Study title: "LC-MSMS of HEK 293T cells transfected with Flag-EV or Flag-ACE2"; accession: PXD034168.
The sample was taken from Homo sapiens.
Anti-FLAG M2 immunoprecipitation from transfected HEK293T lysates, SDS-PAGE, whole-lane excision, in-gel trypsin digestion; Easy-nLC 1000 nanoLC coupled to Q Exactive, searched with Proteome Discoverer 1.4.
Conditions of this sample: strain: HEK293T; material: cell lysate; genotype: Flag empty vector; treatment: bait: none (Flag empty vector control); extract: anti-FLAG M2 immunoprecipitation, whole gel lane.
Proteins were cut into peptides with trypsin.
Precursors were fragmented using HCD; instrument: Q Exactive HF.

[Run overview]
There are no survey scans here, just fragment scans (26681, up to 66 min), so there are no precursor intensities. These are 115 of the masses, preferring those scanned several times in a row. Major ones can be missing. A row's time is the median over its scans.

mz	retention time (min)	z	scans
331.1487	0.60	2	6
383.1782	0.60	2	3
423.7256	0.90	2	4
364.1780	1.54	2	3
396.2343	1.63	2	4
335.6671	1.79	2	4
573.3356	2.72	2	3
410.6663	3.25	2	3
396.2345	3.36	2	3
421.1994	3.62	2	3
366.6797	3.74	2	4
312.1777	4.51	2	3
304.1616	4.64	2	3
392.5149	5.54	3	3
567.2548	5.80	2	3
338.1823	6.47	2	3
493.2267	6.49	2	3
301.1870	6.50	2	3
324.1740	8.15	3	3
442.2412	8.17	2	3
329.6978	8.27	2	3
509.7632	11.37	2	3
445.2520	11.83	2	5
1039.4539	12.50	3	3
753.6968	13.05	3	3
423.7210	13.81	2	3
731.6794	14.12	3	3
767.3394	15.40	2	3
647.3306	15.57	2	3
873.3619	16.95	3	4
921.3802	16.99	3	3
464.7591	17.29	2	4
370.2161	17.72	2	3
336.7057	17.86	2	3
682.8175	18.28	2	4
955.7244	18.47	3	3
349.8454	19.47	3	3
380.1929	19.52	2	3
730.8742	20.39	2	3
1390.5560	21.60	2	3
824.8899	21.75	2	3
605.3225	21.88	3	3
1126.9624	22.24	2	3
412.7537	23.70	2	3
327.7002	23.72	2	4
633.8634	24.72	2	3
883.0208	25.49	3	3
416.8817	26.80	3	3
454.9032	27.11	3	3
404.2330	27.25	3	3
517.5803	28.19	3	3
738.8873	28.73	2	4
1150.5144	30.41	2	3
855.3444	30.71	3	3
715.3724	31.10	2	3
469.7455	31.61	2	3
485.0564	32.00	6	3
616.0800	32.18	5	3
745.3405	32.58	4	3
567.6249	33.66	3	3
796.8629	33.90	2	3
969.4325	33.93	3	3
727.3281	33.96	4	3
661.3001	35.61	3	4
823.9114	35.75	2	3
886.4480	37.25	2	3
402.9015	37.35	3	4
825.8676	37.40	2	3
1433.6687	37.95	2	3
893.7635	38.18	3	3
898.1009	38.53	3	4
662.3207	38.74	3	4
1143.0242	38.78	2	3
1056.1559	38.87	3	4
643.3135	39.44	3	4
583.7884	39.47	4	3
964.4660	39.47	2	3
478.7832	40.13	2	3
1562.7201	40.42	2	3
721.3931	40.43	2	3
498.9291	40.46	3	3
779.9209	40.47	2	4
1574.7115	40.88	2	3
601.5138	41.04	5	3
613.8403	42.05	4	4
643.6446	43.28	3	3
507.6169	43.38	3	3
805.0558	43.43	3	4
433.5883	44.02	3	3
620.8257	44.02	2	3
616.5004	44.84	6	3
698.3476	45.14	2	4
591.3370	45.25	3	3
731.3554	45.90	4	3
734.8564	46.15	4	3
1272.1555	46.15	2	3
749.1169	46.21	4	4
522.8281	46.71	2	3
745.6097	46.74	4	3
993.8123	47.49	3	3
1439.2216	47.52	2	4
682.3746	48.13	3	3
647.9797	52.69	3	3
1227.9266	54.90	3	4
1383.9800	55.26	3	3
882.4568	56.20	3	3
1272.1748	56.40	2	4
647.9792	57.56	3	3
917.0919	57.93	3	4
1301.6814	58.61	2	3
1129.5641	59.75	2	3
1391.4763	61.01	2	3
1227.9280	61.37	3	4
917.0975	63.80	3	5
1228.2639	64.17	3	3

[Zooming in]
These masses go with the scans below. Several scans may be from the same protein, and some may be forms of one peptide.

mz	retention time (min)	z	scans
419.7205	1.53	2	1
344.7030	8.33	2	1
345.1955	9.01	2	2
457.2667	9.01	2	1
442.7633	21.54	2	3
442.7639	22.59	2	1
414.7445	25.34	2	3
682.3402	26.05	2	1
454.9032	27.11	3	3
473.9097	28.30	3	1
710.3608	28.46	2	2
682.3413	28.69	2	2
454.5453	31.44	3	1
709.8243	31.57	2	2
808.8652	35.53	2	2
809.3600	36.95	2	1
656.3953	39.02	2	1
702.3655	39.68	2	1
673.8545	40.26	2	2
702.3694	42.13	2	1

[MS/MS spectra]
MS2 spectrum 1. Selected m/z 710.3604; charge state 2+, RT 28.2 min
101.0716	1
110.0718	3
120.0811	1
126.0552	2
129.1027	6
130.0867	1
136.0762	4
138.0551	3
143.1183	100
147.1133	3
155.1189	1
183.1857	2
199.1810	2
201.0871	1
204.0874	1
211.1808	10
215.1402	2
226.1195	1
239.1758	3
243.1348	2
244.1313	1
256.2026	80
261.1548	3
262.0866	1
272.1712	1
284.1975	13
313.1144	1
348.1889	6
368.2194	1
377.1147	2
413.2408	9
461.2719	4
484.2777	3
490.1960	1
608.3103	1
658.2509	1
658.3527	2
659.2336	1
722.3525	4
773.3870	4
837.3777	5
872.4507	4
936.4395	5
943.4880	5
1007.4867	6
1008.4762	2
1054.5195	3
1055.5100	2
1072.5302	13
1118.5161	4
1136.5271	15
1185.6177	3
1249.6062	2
Proposed sequence: (cam)-LIEAVDNM(ox)LSNK (moderate)
From: EH domain-containing protein 4 (EHD4, Q9H223), if the peptide is right
What each peak is: 147.11 -> y1; 261.15 -> y2; 348.19 -> y3; 461.27 -> y4; 608.31 -> y5; 722.35 -> y6; 837.38 -> y7; 936.44 -> y8; 1007.49 -> y9; 1136.53 -> y10; 1249.61 -> y11; 284.20 -> b2; 413.24 -> b3; 484.28 -> b4; 1072.53 -> b9; 129.10 -> y1-H2O; 130.09 -> y1-NH3; 244.13 -> y2-NH3; 658.35 -> y6-CH4SO; 872.45 -> y8-CH4SO; 943.49 -> y9-CH4SO; 1118.52 -> y10-H2O; 1185.62 -> y11-CH4SO; 1054.52 -> b9-H2O; 1055.51 -> b9-NH3; 143.12 -> a1; 256.20 -> a2; 201.09 -> internal-EA; 215.14 -> internal-IE-CO; 243.13 -> internal-IE; 262.09 -> internal-NM(ox); 377.11 -> internal-DNM(ox); 490.20 -> internal-DNM(ox)L

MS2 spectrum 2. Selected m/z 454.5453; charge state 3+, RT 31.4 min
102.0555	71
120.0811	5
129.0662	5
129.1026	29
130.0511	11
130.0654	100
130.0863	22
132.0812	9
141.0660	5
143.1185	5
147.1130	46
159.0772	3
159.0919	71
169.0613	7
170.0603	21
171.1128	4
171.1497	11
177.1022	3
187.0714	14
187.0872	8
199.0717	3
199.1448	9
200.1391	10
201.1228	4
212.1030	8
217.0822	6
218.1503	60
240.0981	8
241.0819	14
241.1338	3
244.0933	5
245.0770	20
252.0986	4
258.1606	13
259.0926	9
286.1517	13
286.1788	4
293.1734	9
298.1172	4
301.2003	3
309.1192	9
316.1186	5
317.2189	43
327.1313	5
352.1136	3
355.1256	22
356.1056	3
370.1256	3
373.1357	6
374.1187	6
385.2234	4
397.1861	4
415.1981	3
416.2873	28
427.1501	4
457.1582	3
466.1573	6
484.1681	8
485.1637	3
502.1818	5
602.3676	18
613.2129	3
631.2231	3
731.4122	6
Proposed sequence: EGADEEEWVVAK (very strong)
From: EH domain-containing protein 4 (EHD4, Q9H223)
What each peak is: 147.11 -> y1; 218.15 -> y2; 317.22 -> y3; 416.29 -> y4; 602.37 -> y5; 731.41 -> y6; 187.07 -> b2; 373.14 -> b4; 502.18 -> b5; 631.22 -> b6; 129.10 -> y1-H2O; 130.09 -> y1-NH3; 200.14 -> y2-H2O; 201.12 -> y2-NH3; 293.17 -> y5-NH3^2+; 169.06 -> b2-H2O; 240.10 -> b3-H2O; 355.13 -> b4-H2O; 484.17 -> b5-H2O; 613.21 -> b6-H2O; 102.06 -> a1; 159.08 -> a2; 129.07 -> internal-GA; 143.12 -> internal-VA-CO; 171.11 -> internal-VA; 171.15 -> internal-VV-CO; 199.14 -> internal-VV; 217.08 -> internal-DE-CO; 241.08 -> internal-EE-H2O; 244.09 -> internal-GAD; 245.08 -> internal-DE; 259.09 -> internal-EE; 374.12 -> internal-DEE; 385.22 -> internal-WVV; 397.19 -> internal-EWV-H2O; 415.20 -> internal-EWV; 159.09 -> imm(W)

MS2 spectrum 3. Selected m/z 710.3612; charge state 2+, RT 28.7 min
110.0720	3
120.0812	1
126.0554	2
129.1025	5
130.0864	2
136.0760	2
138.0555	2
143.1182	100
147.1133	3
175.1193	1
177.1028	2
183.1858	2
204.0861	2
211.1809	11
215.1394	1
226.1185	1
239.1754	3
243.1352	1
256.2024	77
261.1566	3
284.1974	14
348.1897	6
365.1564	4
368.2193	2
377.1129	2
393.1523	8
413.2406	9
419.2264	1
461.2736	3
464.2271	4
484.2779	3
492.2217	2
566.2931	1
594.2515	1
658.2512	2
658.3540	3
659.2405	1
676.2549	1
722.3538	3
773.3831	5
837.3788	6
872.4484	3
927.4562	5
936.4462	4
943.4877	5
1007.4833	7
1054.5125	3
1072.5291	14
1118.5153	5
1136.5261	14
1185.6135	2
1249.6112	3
Proposed sequence: (cam)-LIEAVDNM(ox)LSNK (strong)
From: EH domain-containing protein 4 (EHD4, Q9H223)
What each peak is: 147.11 -> y1; 261.16 -> y2; 348.19 -> y3; 461.27 -> y4; 722.35 -> y6; 837.38 -> y7; 936.45 -> y8; 1007.48 -> y9; 1136.53 -> y10; 1249.61 -> y11; 284.20 -> b2; 413.24 -> b3; 484.28 -> b4; 1072.53 -> b9; 129.10 -> y1-H2O; 130.09 -> y1-NH3; 658.35 -> y6-CH4SO; 773.38 -> y7-CH4SO; 872.45 -> y8-CH4SO; 943.49 -> y9-CH4SO; 1118.52 -> y10-H2O; 1185.61 -> y11-CH4SO; 143.12 -> a1; 256.20 -> a2; 215.14 -> internal-IE-CO; 243.14 -> internal-IE; 377.11 -> internal-DNM(ox)

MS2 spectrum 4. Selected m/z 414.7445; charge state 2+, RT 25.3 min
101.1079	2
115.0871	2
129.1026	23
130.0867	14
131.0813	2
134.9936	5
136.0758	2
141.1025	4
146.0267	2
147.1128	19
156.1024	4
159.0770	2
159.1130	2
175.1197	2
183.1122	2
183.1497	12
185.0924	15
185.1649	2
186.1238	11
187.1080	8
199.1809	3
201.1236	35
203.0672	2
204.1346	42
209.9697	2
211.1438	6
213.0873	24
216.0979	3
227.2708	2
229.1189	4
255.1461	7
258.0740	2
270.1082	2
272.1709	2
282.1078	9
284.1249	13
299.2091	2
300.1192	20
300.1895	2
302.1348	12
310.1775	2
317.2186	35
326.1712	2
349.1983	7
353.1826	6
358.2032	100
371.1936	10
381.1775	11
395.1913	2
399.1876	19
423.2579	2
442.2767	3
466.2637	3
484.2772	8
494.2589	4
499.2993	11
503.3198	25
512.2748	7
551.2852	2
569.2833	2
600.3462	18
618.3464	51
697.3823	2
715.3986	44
Proposed sequence: LPN(deam)SVLGK (very strong)
From: EH domain-containing protein 4 (EHD4, Q9H223) (or a close relative)
What each peak is: 147.11 -> y1; 204.13 -> y2; 317.22 -> y3; 503.32 -> y5; 618.35 -> y6; 715.40 -> y7; 358.20 -> y7^2+; 211.14 -> b2; 326.17 -> b3; 512.27 -> b5; 129.10 -> y1-H2O; 130.09 -> y1-NH3; 186.12 -> y2-H2O; 187.11 -> y2-NH3; 299.21 -> y3-H2O; 300.19 -> y3-NH3; 697.38 -> y7-H2O; 349.20 -> y7-H2O^2+; 395.19 -> b4-H2O; 494.26 -> b5-H2O; 183.15 -> a2; 484.28 -> a5; 185.09 -> internal-PN(deam)-CO; 203.07 -> internal-N(deam)S; 213.09 -> internal-PN(deam); 282.11 -> internal-PN(deam)S-H2O; 284.12 -> internal-N(deam)SV-H2O; 300.12 -> internal-PN(deam)S; 302.13 -> internal-N(deam)SV; 399.19 -> internal-PN(deam)SV; 101.11 -> imm(K)

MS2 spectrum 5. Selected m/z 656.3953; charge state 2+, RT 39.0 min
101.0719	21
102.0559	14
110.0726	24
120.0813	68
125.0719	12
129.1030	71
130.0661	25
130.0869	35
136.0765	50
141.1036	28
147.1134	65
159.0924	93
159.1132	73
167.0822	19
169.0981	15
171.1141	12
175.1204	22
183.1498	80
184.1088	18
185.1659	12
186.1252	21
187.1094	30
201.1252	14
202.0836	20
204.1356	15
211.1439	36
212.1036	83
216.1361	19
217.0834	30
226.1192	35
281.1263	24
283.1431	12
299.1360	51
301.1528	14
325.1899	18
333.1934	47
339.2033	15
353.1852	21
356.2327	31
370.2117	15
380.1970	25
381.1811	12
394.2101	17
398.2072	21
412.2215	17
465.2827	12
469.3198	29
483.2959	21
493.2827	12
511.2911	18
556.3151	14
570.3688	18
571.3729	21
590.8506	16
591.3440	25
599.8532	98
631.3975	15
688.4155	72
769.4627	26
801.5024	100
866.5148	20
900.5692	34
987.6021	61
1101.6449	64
Against scan 4, this peptide measures about 483.30 Da heavier. Recurring here: that scan's b2 and y1. Shifted by that mass, divided by the ion's charge: that scan's y6 to 1101.64 (y9 here), y7^2+ to 599.85 (y10^2+ here).
Proposed sequence: LPNSVLGK(cam)IWK (strong)
From: EH domain-containing protein 4 (EHD4, Q9H223) (or a close relative)
What each peak is: 147.11 -> y1; 333.19 -> y2; 631.40 -> y4; 688.42 -> y5; 801.50 -> y6; 900.57 -> y7; 987.60 -> y8; 1101.64 -> y9; 599.85 -> y10^2+; 211.14 -> b2; 325.19 -> b3; 412.22 -> b4; 511.29 -> b5; 866.51 -> b8; 129.10 -> y1-H2O; 130.09 -> y1-NH3; 590.85 -> y10-H2O^2+; 591.34 -> y10-NH3^2+; 394.21 -> b4-H2O; 493.28 -> b5-H2O; 183.15 -> a2; 483.30 -> a5; 159.11 -> internal-SV-CO; 169.10 -> internal-SV-H2O; 171.11 -> internal-LG; 184.11 -> internal-PN-CO; 187.11 -> internal-SV; 202.08 -> internal-NS; 212.10 -> internal-PN; 281.13 -> internal-PNS-H2O; 283.14 -> internal-NSV-H2O; 299.14 -> internal-PNS; 301.15 -> internal-NSV; 356.23 -> internal-LGK(cam); 398.21 -> internal-PNSV; 159.09 -> imm(W)

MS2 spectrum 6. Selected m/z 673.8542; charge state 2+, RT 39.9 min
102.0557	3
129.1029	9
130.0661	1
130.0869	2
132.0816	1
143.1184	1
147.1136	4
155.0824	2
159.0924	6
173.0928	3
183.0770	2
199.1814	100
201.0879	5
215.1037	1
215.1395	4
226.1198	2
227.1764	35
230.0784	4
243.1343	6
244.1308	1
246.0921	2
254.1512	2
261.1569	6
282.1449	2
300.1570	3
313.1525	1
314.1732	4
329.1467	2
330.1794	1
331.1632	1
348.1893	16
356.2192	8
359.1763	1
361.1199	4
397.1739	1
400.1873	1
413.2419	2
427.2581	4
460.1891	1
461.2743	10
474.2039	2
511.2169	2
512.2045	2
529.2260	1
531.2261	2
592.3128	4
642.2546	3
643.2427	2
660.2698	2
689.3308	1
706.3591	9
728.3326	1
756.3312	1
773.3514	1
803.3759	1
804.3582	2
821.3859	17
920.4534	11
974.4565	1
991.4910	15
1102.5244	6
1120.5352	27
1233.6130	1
Compared with scan 3, the neutral mass is about 73.01 Da lighter. Shared peaks include scan 3's y1, y2, y3 and y4.
Proposed sequence: LIEAVDNMLSNK (very strong)
From: EH domain-containing protein 4 (EHD4, Q9H223)
What each peak is: 147.11 -> y1; 261.16 -> y2; 348.19 -> y3; 461.27 -> y4; 592.31 -> y5; 706.36 -> y6; 821.39 -> y7; 920.45 -> y8; 991.49 -> y9; 1120.54 -> y10; 1233.61 -> y11; 227.18 -> b2; 356.22 -> b3; 427.26 -> b4; 129.10 -> y1-H2O; 130.09 -> y1-NH3; 244.13 -> y2-NH3; 330.18 -> y3-H2O; 331.16 -> y3-NH3; 689.33 -> y6-NH3; 803.38 -> y7-H2O; 804.36 -> y7-NH3; 974.46 -> y9-NH3; 1102.52 -> y10-H2O; 199.18 -> a2; 173.09 -> internal-EA-CO; 183.08 -> internal-EA-H2O; 201.09 -> internal-EA; 215.10 -> internal-VD; 215.14 -> internal-IE-CO; 230.08 -> internal-DN; 243.13 -> internal-IE; 246.09 -> internal-NM; 282.14 -> internal-EAV-H2O; 300.16 -> internal-EAV; 314.17 -> internal-IEA; 329.15 -> internal-VDN; 359.18 -> internal-NML; 361.12 -> internal-DNM; 400.19 -> internal-AVDN; 413.24 -> internal-IEAV; 460.19 -> internal-VDNM; 474.20 -> internal-DNML; 102.06 -> imm(E)

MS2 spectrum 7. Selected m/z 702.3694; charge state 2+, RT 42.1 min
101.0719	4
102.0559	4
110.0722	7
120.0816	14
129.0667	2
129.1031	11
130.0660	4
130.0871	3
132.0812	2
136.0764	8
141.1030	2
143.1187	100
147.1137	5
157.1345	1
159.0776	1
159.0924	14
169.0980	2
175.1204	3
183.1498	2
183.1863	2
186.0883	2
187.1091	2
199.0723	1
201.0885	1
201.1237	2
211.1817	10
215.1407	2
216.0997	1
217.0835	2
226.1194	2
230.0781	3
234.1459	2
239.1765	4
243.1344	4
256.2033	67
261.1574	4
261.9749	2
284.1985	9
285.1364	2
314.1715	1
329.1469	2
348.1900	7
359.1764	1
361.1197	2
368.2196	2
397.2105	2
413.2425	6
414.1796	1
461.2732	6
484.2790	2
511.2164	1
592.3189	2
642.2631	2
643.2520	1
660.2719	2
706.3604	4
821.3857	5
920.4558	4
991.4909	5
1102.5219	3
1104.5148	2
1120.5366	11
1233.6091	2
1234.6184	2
Proposed sequence: (cam)-LIEAVDNMLSNK (weak)
From: EH domain-containing protein 4 (EHD4, Q9H223), if the peptide is right
What each peak is: 147.11 -> y1; 261.16 -> y2; 348.19 -> y3; 461.27 -> y4; 592.32 -> y5; 706.36 -> y6; 821.39 -> y7; 920.46 -> y8; 991.49 -> y9; 1120.54 -> y10; 284.20 -> b2; 413.24 -> b3; 484.28 -> b4; 129.10 -> y1-H2O; 130.09 -> y1-NH3; 1102.52 -> y10-H2O; 143.12 -> a1; 256.20 -> a2; 201.09 -> internal-EA; 201.12 -> internal-LS; 215.14 -> internal-IE-CO; 230.08 -> internal-DN; 243.13 -> internal-IE; 314.17 -> internal-IEA; 329.15 -> internal-VDN; 359.18 -> internal-NML; 361.12 -> internal-DNM; 102.06 -> imm(E)

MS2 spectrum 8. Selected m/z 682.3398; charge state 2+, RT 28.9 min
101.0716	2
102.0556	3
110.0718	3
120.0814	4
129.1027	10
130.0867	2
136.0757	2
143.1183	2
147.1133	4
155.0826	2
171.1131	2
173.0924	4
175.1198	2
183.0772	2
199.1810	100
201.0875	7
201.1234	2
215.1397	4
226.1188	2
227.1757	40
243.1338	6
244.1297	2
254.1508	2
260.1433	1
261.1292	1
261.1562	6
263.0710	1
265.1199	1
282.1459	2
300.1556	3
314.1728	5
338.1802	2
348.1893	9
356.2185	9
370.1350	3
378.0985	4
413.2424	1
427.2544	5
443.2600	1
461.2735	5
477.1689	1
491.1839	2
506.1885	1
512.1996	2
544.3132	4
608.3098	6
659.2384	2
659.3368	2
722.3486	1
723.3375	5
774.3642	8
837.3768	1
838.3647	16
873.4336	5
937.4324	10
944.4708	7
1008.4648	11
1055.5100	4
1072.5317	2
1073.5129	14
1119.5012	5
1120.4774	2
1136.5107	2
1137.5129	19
Compared with scan 3, this peptide measures about 56.04 Da lighter. The peaks in common include scan 3's y1, y2, y3 and y4.
Proposed sequence: LIEAVDN(deam)M(ox)LSNK (very strong)
From: EH domain-containing protein 4 (EHD4, Q9H223)
What each peak is: 147.11 -> y1; 261.16 -> y2; 348.19 -> y3; 461.27 -> y4; 608.31 -> y5; 723.34 -> y6; 838.36 -> y7; 937.43 -> y8; 1008.46 -> y9; 1137.51 -> y10; 227.18 -> b2; 356.22 -> b3; 427.25 -> b4; 129.10 -> y1-H2O; 130.09 -> y1-NH3; 244.13 -> y2-NH3; 443.26 -> y4-H2O; 544.31 -> y5-CH4SO; 659.34 -> y6-CH4SO; 774.36 -> y7-CH4SO; 873.43 -> y8-CH4SO; 944.47 -> y9-CH4SO; 1073.51 -> y10-CH4SO; 1119.50 -> y10-H2O; 1120.48 -> y10-NH3; 199.18 -> a2; 143.12 -> internal-AV-CO; 171.11 -> internal-AV; 173.09 -> internal-EA-CO; 183.08 -> internal-EA-H2O; 201.09 -> internal-EA; 201.12 -> internal-LS; 215.14 -> internal-IE-CO; 243.13 -> internal-IE; 261.13 -> internal-M(ox)L; 263.07 -> internal-N(deam)M(ox); 282.15 -> internal-EAV-H2O; 300.16 -> internal-EAV; 314.17 -> internal-IEA; 378.10 -> internal-DN(deam)M(ox); 413.24 -> internal-IEAV; 477.17 -> internal-VDN(deam)M(ox); 491.18 -> internal-DN(deam)M(ox)L; 102.06 -> imm(E)

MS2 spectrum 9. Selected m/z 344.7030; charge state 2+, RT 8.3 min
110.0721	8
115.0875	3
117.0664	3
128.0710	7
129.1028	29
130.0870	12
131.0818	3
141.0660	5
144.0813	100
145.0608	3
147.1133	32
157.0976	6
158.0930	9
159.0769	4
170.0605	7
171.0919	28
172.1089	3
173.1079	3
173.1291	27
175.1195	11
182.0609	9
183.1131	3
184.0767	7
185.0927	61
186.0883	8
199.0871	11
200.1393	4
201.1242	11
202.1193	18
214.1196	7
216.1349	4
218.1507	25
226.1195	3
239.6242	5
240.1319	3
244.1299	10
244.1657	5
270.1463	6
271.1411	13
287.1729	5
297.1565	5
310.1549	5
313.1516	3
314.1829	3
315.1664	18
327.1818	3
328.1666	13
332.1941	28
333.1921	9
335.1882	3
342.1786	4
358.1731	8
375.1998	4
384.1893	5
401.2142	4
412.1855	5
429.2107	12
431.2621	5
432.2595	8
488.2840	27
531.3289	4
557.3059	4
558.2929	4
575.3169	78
Proposed sequence: ISGVNAK (very strong)
From: EH domain-containing protein 4 (EHD4, Q9H223)
What each peak is: 147.11 -> y1; 218.15 -> y2; 332.19 -> y3; 431.26 -> y4; 216.13 -> y4^2+; 488.28 -> y5; 575.32 -> y6; 201.12 -> b2; 129.10 -> y1-H2O; 130.09 -> y1-NH3; 200.14 -> y2-H2O; 314.18 -> y3-H2O; 315.17 -> y3-NH3; 557.31 -> y6-H2O; 558.29 -> y6-NH3; 183.11 -> b2-H2O; 240.13 -> b3-H2O; 173.13 -> a2; 226.12 -> internal-SGV-H2O; 244.13 -> internal-SGV; 271.14 -> internal-GVN; 342.18 -> internal-GVNA; 358.17 -> internal-SGVN

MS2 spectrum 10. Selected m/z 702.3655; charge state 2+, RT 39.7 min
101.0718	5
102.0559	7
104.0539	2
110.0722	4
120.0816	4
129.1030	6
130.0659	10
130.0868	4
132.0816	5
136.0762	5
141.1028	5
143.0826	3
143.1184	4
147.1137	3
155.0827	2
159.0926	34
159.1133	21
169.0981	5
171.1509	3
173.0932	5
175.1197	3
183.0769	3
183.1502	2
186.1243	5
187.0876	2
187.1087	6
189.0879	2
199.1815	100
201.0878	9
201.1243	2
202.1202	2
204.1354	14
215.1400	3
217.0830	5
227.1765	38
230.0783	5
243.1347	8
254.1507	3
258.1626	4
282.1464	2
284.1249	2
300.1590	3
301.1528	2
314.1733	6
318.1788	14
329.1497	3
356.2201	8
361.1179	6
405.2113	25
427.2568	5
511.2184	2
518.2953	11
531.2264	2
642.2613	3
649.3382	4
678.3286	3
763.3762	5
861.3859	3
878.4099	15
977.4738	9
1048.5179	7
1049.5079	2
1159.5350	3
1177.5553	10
Proposed sequence: no confident match

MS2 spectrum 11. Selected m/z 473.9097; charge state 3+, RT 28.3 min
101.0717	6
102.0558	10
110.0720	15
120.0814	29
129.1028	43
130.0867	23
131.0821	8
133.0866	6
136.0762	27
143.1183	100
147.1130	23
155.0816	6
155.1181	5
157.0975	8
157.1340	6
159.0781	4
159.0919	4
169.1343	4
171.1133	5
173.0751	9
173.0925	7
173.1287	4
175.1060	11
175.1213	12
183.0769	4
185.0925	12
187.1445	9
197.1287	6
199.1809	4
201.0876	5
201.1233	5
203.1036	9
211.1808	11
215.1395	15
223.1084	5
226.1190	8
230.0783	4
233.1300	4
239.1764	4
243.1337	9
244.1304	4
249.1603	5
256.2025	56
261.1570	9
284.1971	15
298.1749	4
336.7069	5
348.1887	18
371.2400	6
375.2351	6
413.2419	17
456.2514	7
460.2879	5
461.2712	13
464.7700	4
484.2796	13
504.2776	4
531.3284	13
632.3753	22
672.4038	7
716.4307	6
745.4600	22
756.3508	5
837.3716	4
Same neutral mass as scan 3, in a different charge state and at about the same time. Shared peaks include scan 3's b2, b3, b4, y1, y2, y3, y4 and y7.
Proposed sequence: (cam)-LIEAVDNM(ox)LSNK (strong)
From: EH domain-containing protein 4 (EHD4, Q9H223)
What each peak is: 147.11 -> y1; 261.16 -> y2; 131.08 -> y2^2+; 348.19 -> y3; 461.27 -> y4; 837.37 -> y7; 171.11 -> b1; 284.20 -> b2; 413.24 -> b3; 484.28 -> b4; 129.10 -> y1-H2O; 130.09 -> y1-NH3; 244.13 -> y2-NH3; 143.12 -> a1; 256.20 -> a2; 173.09 -> internal-EA-CO; 173.13 -> internal-LS-CO; 183.08 -> internal-EA-H2O; 201.09 -> internal-EA; 201.12 -> internal-LS; 215.14 -> internal-IE-CO; 230.08 -> internal-DN; 243.13 -> internal-IE; 102.06 -> imm(E)

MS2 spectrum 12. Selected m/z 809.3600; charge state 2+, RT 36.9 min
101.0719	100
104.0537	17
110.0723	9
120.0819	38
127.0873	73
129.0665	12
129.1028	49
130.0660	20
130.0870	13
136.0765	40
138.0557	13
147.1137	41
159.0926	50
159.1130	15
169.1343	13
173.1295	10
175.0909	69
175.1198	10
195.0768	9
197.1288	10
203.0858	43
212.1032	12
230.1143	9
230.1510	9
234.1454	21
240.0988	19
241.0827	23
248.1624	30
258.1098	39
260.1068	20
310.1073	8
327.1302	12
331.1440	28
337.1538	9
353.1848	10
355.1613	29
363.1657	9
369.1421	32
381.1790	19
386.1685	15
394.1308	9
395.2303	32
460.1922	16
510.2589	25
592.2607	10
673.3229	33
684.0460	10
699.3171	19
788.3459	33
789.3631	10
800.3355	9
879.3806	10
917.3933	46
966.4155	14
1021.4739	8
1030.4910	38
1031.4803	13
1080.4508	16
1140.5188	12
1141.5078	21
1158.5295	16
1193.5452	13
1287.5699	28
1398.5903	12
Proposed sequence: AMQEQLEN(deam)YDFTK (very strong)
From: EH domain-containing protein 4 (EHD4, Q9H223)
What each peak is: 147.11 -> y1; 248.16 -> y2; 395.23 -> y3; 510.26 -> y4; 673.32 -> y5; 788.35 -> y6; 917.39 -> y7; 1030.49 -> y8; 1158.53 -> y9; 1287.57 -> y10; 203.09 -> b2; 331.14 -> b3; 460.19 -> b4; 129.10 -> y1-H2O; 130.09 -> y1-NH3; 230.15 -> y2-H2O; 386.17 -> y6-NH3^2+; 1140.52 -> y9-H2O; 1141.51 -> y9-NH3; 1398.59 -> y11-NH3; 699.32 -> y11-H2O^2+; 175.09 -> a2; 230.11 -> internal-QE-CO; 240.10 -> internal-QE-H2O; 258.11 -> internal-QE; 260.11 -> internal-MQ; 101.07 -> imm(Q); 104.05 -> imm(M); 120.08 -> imm(F); 136.08 -> imm(Y)

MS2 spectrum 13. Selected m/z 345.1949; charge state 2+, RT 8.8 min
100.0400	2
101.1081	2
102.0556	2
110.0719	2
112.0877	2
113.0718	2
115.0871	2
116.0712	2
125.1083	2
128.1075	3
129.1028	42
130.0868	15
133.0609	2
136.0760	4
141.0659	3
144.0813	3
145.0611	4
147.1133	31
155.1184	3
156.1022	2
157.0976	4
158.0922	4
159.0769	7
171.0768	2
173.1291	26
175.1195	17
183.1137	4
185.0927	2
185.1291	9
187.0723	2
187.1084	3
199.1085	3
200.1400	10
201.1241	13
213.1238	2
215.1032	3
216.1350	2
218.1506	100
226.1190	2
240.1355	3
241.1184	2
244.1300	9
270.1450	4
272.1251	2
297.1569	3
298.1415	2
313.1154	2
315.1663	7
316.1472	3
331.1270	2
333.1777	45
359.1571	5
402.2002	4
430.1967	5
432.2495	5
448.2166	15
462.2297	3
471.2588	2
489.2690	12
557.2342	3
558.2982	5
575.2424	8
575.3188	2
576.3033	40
Against scan 9, the neutral mass is about 0.98 Da heavier. Shared peaks include that scan's b2, y1 and y2. Shifted by that mass: that scan's y3 to 333.18, y4 to 432.25, y5 to 489.27, y6 to 576.30.
Proposed sequence: ISGVN(deam)AK (very strong)
From: EH domain-containing protein 4 (EHD4, Q9H223)
What each peak is: 147.11 -> y1; 218.15 -> y2; 333.18 -> y3; 432.25 -> y4; 489.27 -> y5; 576.30 -> y6; 201.12 -> b2; 129.10 -> y1-H2O; 130.09 -> y1-NH3; 200.14 -> y2-H2O; 315.17 -> y3-H2O; 183.11 -> b2-H2O; 240.14 -> b3-H2O; 173.13 -> a2; 145.06 -> internal-SG; 157.10 -> internal-GV; 159.08 -> internal-N(deam)A-CO; 187.07 -> internal-N(deam)A; 187.11 -> internal-VN(deam)-CO; 215.10 -> internal-VN(deam); 226.12 -> internal-SGV-H2O; 244.13 -> internal-SGV; 272.13 -> internal-GVN(deam); 359.16 -> internal-SGVN(deam); 101.11 -> imm(K)

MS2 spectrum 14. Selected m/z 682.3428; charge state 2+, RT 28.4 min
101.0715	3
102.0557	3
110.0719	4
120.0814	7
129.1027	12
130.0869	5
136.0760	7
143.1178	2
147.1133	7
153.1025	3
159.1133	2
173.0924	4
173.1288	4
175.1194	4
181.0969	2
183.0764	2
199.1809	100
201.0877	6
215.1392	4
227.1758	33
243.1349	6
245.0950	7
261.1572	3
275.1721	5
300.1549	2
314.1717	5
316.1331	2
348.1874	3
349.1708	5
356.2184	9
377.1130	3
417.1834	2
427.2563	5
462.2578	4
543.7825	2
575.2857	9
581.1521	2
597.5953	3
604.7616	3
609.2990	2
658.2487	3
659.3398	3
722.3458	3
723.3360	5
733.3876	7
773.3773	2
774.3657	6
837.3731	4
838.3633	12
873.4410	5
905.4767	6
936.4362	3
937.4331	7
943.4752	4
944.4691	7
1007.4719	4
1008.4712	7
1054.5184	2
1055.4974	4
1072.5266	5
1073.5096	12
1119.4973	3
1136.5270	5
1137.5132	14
Same precursor as scan 8. A modification may sit on another residue here, which would move the fragments between the two sites. The peaks in common include scan 8's b3, b4, y1, y6, y7, y8, y9 and y10.
Proposed sequence: LIEAVDNM(ox)LSN(deam)K (moderate)
From: EH domain-containing protein 4 (EHD4, Q9H223), if the peptide is right
What each peak is: 147.11 -> y1; 349.17 -> y3; 462.26 -> y4; 609.30 -> y5; 723.34 -> y6; 838.36 -> y7; 937.43 -> y8; 1008.47 -> y9; 1137.51 -> y10; 227.18 -> b2; 356.22 -> b3; 427.26 -> b4; 129.10 -> y1-H2O; 130.09 -> y1-NH3; 659.34 -> y6-CH4SO; 774.37 -> y7-CH4SO; 944.47 -> y9-CH4SO; 1073.51 -> y10-CH4SO; 1119.50 -> y10-H2O; 199.18 -> a2; 173.09 -> internal-EA-CO; 183.08 -> internal-EA-H2O; 201.09 -> internal-EA; 215.14 -> internal-IE-CO; 243.13 -> internal-IE; 300.15 -> internal-EAV; 314.17 -> internal-IEA; 377.11 -> internal-DNM(ox); 102.06 -> imm(E)

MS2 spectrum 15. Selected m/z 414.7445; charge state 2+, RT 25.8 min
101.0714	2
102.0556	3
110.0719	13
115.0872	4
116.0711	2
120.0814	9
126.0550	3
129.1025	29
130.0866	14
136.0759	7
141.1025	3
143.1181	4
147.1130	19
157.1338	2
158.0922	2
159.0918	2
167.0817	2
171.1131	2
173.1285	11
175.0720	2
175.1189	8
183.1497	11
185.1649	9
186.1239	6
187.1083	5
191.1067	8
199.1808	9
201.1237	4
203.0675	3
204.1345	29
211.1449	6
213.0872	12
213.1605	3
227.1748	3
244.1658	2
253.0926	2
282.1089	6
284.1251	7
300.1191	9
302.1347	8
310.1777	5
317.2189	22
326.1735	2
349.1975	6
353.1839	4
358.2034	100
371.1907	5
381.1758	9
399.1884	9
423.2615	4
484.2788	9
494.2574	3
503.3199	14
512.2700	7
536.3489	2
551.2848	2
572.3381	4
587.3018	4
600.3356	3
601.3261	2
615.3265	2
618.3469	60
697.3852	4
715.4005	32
Same precursor as scan 4. Shared peaks include scan 4's b5, y1, y2, y3, y5, y6, y7 and y7^2+.
Proposed sequence: LPN(deam)SVLGK (very strong)
From: EH domain-containing protein 4 (EHD4, Q9H223) (or a close relative)
What each peak is: 147.11 -> y1; 204.13 -> y2; 317.22 -> y3; 503.32 -> y5; 618.35 -> y6; 715.40 -> y7; 358.20 -> y7^2+; 211.14 -> b2; 326.17 -> b3; 512.27 -> b5; 129.10 -> y1-H2O; 130.09 -> y1-NH3; 186.12 -> y2-H2O; 187.11 -> y2-NH3; 600.34 -> y6-H2O; 601.33 -> y6-NH3; 697.39 -> y7-H2O; 349.20 -> y7-H2O^2+; 494.26 -> b5-H2O; 183.15 -> a2; 484.28 -> a5; 143.12 -> internal-LG-CO; 171.11 -> internal-LG; 175.07 -> internal-N(deam)S-CO; 185.16 -> internal-VL-CO; 203.07 -> internal-N(deam)S; 213.09 -> internal-PN(deam); 213.16 -> internal-VL; 282.11 -> internal-PN(deam)S-H2O; 284.13 -> internal-N(deam)SV-H2O; 300.12 -> internal-PN(deam)S; 302.13 -> internal-N(deam)SV; 399.19 -> internal-PN(deam)SV

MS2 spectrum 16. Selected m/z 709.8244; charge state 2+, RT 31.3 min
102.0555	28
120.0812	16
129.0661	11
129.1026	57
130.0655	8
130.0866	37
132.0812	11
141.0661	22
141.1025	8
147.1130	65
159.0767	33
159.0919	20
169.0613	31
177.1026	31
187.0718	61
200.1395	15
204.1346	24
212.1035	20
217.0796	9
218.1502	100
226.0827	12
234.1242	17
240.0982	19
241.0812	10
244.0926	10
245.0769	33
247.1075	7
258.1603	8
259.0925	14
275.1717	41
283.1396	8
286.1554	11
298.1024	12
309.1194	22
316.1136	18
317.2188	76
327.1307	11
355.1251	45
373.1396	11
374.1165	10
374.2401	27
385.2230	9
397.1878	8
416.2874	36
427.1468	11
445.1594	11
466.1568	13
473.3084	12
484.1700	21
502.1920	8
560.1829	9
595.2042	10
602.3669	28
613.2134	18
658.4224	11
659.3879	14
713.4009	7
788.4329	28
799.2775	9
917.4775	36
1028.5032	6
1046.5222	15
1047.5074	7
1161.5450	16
Relative to scan 2, the neutral mass is about 57.02 Da heavier. Shared peaks include scan 2's b2, b4, y1, y2, y3, y4 and y5. Shifted by that mass: scan 2's y6 to 788.43.
Proposed sequence: EGADEEE(cam)WVVAK (moderate)
From: EH domain-containing protein 4 (EHD4, Q9H223), if the peptide is right
What each peak is: 147.11 -> y1; 218.15 -> y2; 317.22 -> y3; 416.29 -> y4; 602.37 -> y5; 788.43 -> y6; 917.48 -> y7; 1046.52 -> y8; 1161.55 -> y9; 187.07 -> b2; 373.14 -> b4; 129.10 -> y1-H2O; 130.09 -> y1-NH3; 200.14 -> y2-H2O; 1028.50 -> y8-H2O; 169.06 -> b2-H2O; 240.10 -> b3-H2O; 355.13 -> b4-H2O; 484.17 -> b5-H2O; 613.21 -> b6-H2O; 799.28 -> b7-H2O; 102.06 -> a1; 159.08 -> a2; 129.07 -> internal-GA; 241.08 -> internal-EE-H2O; 244.09 -> internal-GAD; 245.08 -> internal-DE; 258.16 -> internal-WV-CO; 259.09 -> internal-EE; 286.16 -> internal-WV; 298.10 -> internal-EE(cam)-H2O; 316.11 -> internal-EE(cam); 385.22 -> internal-WVV; 427.15 -> internal-EEE(cam)-H2O; 445.16 -> internal-EEE(cam); 502.19 -> internal-EE(cam)W; 560.18 -> internal-DEEE(cam); 159.09 -> imm(W)

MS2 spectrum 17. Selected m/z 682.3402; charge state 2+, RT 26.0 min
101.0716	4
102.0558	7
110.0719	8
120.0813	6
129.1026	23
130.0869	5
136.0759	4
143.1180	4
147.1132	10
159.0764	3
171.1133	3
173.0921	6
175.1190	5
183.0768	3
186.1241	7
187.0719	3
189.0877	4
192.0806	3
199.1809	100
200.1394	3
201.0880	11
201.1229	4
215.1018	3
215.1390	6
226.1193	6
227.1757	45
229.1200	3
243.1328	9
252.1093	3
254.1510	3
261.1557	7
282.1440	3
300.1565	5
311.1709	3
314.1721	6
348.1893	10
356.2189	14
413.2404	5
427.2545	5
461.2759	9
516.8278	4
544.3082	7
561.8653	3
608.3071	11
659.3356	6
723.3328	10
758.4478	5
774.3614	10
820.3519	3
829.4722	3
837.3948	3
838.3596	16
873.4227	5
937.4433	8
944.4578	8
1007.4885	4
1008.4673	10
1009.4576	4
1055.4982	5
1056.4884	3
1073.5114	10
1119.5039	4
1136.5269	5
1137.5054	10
Same precursor as scan 8, but 3 min earlier. The peaks in common include that scan's y3, y4, y5, y6, y7, y8, y9 and y10.
Proposed sequence: LIEAVDN(deam)M(ox)LSNK (very strong)
From: EH domain-containing protein 4 (EHD4, Q9H223)
What each peak is: 147.11 -> y1; 261.16 -> y2; 348.19 -> y3; 461.28 -> y4; 608.31 -> y5; 723.33 -> y6; 838.36 -> y7; 937.44 -> y8; 1008.47 -> y9; 1137.51 -> y10; 227.18 -> b2; 356.22 -> b3; 427.25 -> b4; 129.10 -> y1-H2O; 130.09 -> y1-NH3; 544.31 -> y5-CH4SO; 659.34 -> y6-CH4SO; 774.36 -> y7-CH4SO; 820.35 -> y7-H2O; 1073.51 -> y10-CH4SO; 1119.50 -> y10-H2O; 199.18 -> a2; 143.12 -> internal-AV-CO; 171.11 -> internal-AV; 173.09 -> internal-EA-CO; 183.08 -> internal-EA-H2O; 201.09 -> internal-EA; 201.12 -> internal-LS; 215.10 -> internal-VD; 215.14 -> internal-IE-CO; 243.13 -> internal-IE; 282.14 -> internal-EAV-H2O; 300.16 -> internal-EAV; 314.17 -> internal-IEA; 413.24 -> internal-IEAV; 102.06 -> imm(E)

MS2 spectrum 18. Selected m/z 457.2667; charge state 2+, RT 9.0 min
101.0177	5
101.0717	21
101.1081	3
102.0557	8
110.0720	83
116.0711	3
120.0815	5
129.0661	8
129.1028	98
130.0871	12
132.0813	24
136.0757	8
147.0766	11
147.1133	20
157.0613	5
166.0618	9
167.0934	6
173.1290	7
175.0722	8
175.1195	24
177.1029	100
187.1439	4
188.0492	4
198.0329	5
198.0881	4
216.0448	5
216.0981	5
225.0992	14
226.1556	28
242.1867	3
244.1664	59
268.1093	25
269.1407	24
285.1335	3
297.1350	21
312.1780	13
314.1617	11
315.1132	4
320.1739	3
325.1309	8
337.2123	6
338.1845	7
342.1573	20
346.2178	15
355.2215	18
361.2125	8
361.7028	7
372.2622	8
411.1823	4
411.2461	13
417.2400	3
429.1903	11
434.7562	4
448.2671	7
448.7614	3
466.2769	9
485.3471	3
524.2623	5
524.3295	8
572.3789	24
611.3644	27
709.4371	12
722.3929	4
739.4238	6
Proposed sequence: (cam)-FHSLKPK (strong)
From: EH domain-containing protein 4 (EHD4, Q9H223) (or a close relative)
What each peak is: 147.11 -> y1; 244.17 -> y2; 372.26 -> y3; 485.35 -> y4; 572.38 -> y5; 709.44 -> y6; 355.22 -> y6^2+; 342.16 -> b2; 429.19 -> b3; 129.10 -> y1-H2O; 130.09 -> y1-NH3; 226.16 -> y2-H2O; 346.22 -> y6-H2O^2+; 411.18 -> b3-H2O; 524.26 -> b4-H2O; 177.10 -> a1; 314.16 -> a2; 448.27 -> p-H2O^2+; 225.10 -> internal-HS; 242.19 -> internal-LK; 320.17 -> internal-HSL-H2O; 338.18 -> internal-HSL; 466.28 -> internal-HSLK; 101.11 -> imm(K); 110.07 -> imm(H); 120.08 -> imm(F)

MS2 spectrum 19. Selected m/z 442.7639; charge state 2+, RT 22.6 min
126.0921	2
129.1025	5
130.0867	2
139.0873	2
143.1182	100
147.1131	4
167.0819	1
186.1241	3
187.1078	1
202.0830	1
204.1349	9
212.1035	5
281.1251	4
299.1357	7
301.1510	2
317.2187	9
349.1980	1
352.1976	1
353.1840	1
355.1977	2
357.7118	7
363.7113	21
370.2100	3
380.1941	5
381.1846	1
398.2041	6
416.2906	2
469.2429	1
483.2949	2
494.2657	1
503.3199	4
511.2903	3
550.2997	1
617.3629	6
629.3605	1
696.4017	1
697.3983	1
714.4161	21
Relative to scan 4, this peptide measures about 56.04 Da heavier. Recurring here: that scan's y1, y2, y3 and y5.
Proposed sequence: (cam)-LPNSVLGK (strong)
From: EH domain-containing protein 4 (EHD4, Q9H223) (or a close relative)
What each peak is: 147.11 -> y1; 204.13 -> y2; 317.22 -> y3; 416.29 -> y4; 503.32 -> y5; 617.36 -> y6; 714.42 -> y7; 357.71 -> y7^2+; 469.24 -> b4; 129.10 -> y1-H2O; 130.09 -> y1-NH3; 186.12 -> y2-H2O; 187.11 -> y2-NH3; 696.40 -> y7-H2O; 349.20 -> y7-NH3^2+; 550.30 -> b5-H2O; 143.12 -> a1; 202.08 -> internal-NS; 212.10 -> internal-PN; 281.13 -> internal-PNS-H2O; 299.14 -> internal-PNS; 301.15 -> internal-NSV; 398.20 -> internal-PNSV; 511.29 -> internal-PNSVL

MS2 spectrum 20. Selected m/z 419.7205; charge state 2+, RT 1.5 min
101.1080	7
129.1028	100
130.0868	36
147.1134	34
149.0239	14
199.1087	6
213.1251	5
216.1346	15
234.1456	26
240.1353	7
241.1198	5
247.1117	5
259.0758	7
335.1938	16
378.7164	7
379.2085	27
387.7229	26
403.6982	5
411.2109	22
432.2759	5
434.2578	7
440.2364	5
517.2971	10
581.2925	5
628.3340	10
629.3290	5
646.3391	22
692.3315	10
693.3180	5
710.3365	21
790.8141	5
Proposed sequence: KEM(ox)VTSK (very strong)
From: EH domain-containing protein 4 (EHD4, Q9H223)
What each peak is: 147.11 -> y1; 234.15 -> y2; 335.19 -> y3; 434.26 -> y4; 581.29 -> y5; 710.34 -> y6; 692.33 -> b6; 129.10 -> y1-H2O; 130.09 -> y1-NH3; 216.13 -> y2-H2O; 517.30 -> y5-CH4SO; 646.34 -> y6-CH4SO; 693.32 -> y6-NH3; 240.14 -> b2-H2O; 241.12 -> b2-NH3; 628.33 -> b6-CH4SO; 101.11 -> a1; 387.72 -> p-CH4SO^2+; 411.21 -> p-NH3^2+; 247.11 -> internal-M(ox)V

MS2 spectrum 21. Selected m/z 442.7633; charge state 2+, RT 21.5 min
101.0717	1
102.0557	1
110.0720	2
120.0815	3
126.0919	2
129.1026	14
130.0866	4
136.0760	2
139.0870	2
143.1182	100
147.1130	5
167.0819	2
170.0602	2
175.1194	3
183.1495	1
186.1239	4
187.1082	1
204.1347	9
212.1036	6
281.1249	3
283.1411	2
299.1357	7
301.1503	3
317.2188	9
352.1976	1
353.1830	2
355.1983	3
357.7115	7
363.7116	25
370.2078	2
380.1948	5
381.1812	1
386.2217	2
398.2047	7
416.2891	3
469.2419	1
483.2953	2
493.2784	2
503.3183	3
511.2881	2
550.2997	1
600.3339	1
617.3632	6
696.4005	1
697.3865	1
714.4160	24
The same precursor as scan 19. Shared peaks include scan 19's y1, y2, y3, y4, y5, y6, y7 and y7^2+.
Proposed sequence: (cam)-LPNSVLGK (strong)
From: EH domain-containing protein 4 (EHD4, Q9H223) (or a close relative)
What each peak is: 147.11 -> y1; 204.13 -> y2; 317.22 -> y3; 416.29 -> y4; 503.32 -> y5; 617.36 -> y6; 714.42 -> y7; 357.71 -> y7^2+; 469.24 -> b4; 129.10 -> y1-H2O; 130.09 -> y1-NH3; 186.12 -> y2-H2O; 187.11 -> y2-NH3; 600.33 -> y6-NH3; 696.40 -> y7-H2O; 697.39 -> y7-NH3; 550.30 -> b5-H2O; 143.12 -> a1; 212.10 -> internal-PN; 281.12 -> internal-PNS-H2O; 283.14 -> internal-NSV-H2O; 299.14 -> internal-PNS; 301.15 -> internal-NSV; 398.20 -> internal-PNSV; 511.29 -> internal-PNSVL

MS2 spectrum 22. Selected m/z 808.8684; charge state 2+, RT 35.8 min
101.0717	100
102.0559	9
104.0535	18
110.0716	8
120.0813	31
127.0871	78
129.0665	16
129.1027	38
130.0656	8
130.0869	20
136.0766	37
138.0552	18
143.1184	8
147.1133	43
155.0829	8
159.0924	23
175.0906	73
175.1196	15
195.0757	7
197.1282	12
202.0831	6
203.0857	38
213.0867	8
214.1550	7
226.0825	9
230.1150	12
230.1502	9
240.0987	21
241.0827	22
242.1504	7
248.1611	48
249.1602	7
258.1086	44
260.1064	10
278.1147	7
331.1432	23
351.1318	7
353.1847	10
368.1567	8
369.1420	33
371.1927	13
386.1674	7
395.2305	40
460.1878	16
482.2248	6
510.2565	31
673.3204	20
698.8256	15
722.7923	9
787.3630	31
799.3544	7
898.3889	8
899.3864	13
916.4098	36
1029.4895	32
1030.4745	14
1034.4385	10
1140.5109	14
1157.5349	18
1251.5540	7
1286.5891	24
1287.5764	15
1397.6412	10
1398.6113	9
Against scan 12, this peptide measures about 0.98 Da lighter. Recurring here: scan 12's b2, b3, b4, y1, y2, y3, y4 and y5. Shifted by that mass: that scan's y6 to 787.36, y7 to 916.41, y8 to 1029.49, y9 to 1157.53, y10 to 1286.59.
Proposed sequence: AMQEQLENYDFTK (very strong)
From: EH domain-containing protein 4 (EHD4, Q9H223)
What each peak is: 147.11 -> y1; 248.16 -> y2; 395.23 -> y3; 510.26 -> y4; 673.32 -> y5; 787.36 -> y6; 916.41 -> y7; 1029.49 -> y8; 1157.53 -> y9; 1286.59 -> y10; 203.09 -> b2; 331.14 -> b3; 460.19 -> b4; 129.10 -> y1-H2O; 130.09 -> y1-NH3; 230.15 -> y2-H2O; 898.39 -> y7-H2O; 899.39 -> y7-NH3; 1140.51 -> y9-NH3; 1397.64 -> y11-NH3; 698.83 -> y11-H2O^2+; 175.09 -> a2; 214.16 -> internal-QL-CO; 230.12 -> internal-QE-CO; 240.10 -> internal-QE-H2O; 242.15 -> internal-QL; 258.11 -> internal-QE; 260.11 -> internal-MQ; 278.11 -> internal-NY; 353.18 -> internal-EQL-H2O; 368.16 -> internal-QEQ-H2O; 371.19 -> internal-EQL; 386.17 -> internal-QEQ; 101.07 -> imm(Q); 102.06 -> imm(E); 104.05 -> imm(M); 120.08 -> imm(F); 136.08 -> imm(Y)

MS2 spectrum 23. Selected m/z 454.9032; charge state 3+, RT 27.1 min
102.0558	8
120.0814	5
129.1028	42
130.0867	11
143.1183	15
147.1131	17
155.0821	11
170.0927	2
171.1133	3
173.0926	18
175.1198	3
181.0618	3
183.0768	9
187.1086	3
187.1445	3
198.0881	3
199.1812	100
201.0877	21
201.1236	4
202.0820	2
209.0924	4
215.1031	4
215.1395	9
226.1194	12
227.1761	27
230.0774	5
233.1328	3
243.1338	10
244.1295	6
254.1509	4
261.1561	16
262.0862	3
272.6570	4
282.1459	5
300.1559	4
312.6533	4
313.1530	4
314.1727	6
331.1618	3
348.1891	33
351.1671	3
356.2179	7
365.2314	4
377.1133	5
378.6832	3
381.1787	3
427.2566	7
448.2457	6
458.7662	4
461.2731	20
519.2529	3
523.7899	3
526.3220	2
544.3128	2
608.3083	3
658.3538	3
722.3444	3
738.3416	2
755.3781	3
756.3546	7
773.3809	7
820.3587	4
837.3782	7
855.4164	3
Relative to scan 11, the neutral mass is about 57.02 Da lighter. Recurring here: that scan's y1, y2, y3, y4 and y7. Shifted by that mass: scan 11's b2 to 227.18, b3 to 356.22, b4 to 427.26.
Proposed sequence: LIEAVDNM(ox)LSNK (very strong)
From: EH domain-containing protein 4 (EHD4, Q9H223)
What each peak is: 147.11 -> y1; 261.16 -> y2; 348.19 -> y3; 461.27 -> y4; 608.31 -> y5; 722.34 -> y6; 837.38 -> y7; 227.18 -> b2; 356.22 -> b3; 427.26 -> b4; 526.32 -> b5; 129.10 -> y1-H2O; 130.09 -> y1-NH3; 244.13 -> y2-NH3; 331.16 -> y3-NH3; 544.31 -> y5-CH4SO; 658.35 -> y6-CH4SO; 773.38 -> y7-CH4SO; 820.36 -> y7-NH3; 199.18 -> a2; 143.12 -> internal-AV-CO; 171.11 -> internal-AV; 173.09 -> internal-EA-CO; 183.08 -> internal-EA-H2O; 187.11 -> internal-VD-CO; 201.09 -> internal-EA; 201.12 -> internal-LS; 202.08 -> internal-SN; 215.10 -> internal-VD; 215.14 -> internal-IE-CO; 230.08 -> internal-DN; 243.13 -> internal-IE; 262.09 -> internal-NM(ox); 282.15 -> internal-EAV-H2O; 300.16 -> internal-EAV; 314.17 -> internal-IEA; 377.11 -> internal-DNM(ox); 102.06 -> imm(E)

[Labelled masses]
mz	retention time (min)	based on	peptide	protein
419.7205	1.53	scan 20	KEM(ox)VTSK	EHD4
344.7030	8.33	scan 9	ISGVNAK	EHD4
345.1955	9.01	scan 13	ISGVN(deam)AK	EHD4
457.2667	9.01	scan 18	(cam)-FHSLKPK	EHD4 (or a close relative)
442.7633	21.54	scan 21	(cam)-LPNSVLGK	EHD4 (or a close relative)
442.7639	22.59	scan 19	(cam)-LPNSVLGK	EHD4 (or a close relative)
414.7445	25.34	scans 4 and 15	LPN(deam)SVLGK	EHD4 (or a close relative)
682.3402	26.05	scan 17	LIEAVDN(deam)M(ox)LSNK	EHD4
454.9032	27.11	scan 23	LIEAVDNM(ox)LSNK	EHD4
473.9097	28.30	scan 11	(cam)-LIEAVDNM(ox)LSNK	EHD4
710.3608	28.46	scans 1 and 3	(cam)-LIEAVDNM(ox)LSNK	EHD4
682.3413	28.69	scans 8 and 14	LIEAVDN(deam)M(ox)LSNK	EHD4
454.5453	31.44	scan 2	EGADEEEWVVAK	EHD4
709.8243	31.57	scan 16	EGADEEE(cam)WVVAK (uncertain)	EHD4, if the peptide is right
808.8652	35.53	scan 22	AMQEQLENYDFTK	EHD4
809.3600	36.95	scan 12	AMQEQLEN(deam)YDFTK	EHD4
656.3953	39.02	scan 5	LPNSVLGK(cam)IWK	EHD4 (or a close relative)
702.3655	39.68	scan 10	unknown	-
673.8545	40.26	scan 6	LIEAVDNMLSNK	EHD4
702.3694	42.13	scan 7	(cam)-LIEAVDNMLSNK (only a guess)	EHD4, if the peptide is right

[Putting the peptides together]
- Scans 2, 3, 4, 5, 6, 8, 9, 11, 12, 13, 15, 17, 18, 19, 20, 21, 22 and 23: 8 peptides of EH domain-containing protein 4 (EHD4, Q9H223). These scans cover residues 361-392, 435-446 and 465-489 of its 541 residues. 3 of the peptides could also come from a close relative. Scans 1, 7, 14 and 16 may belong here too.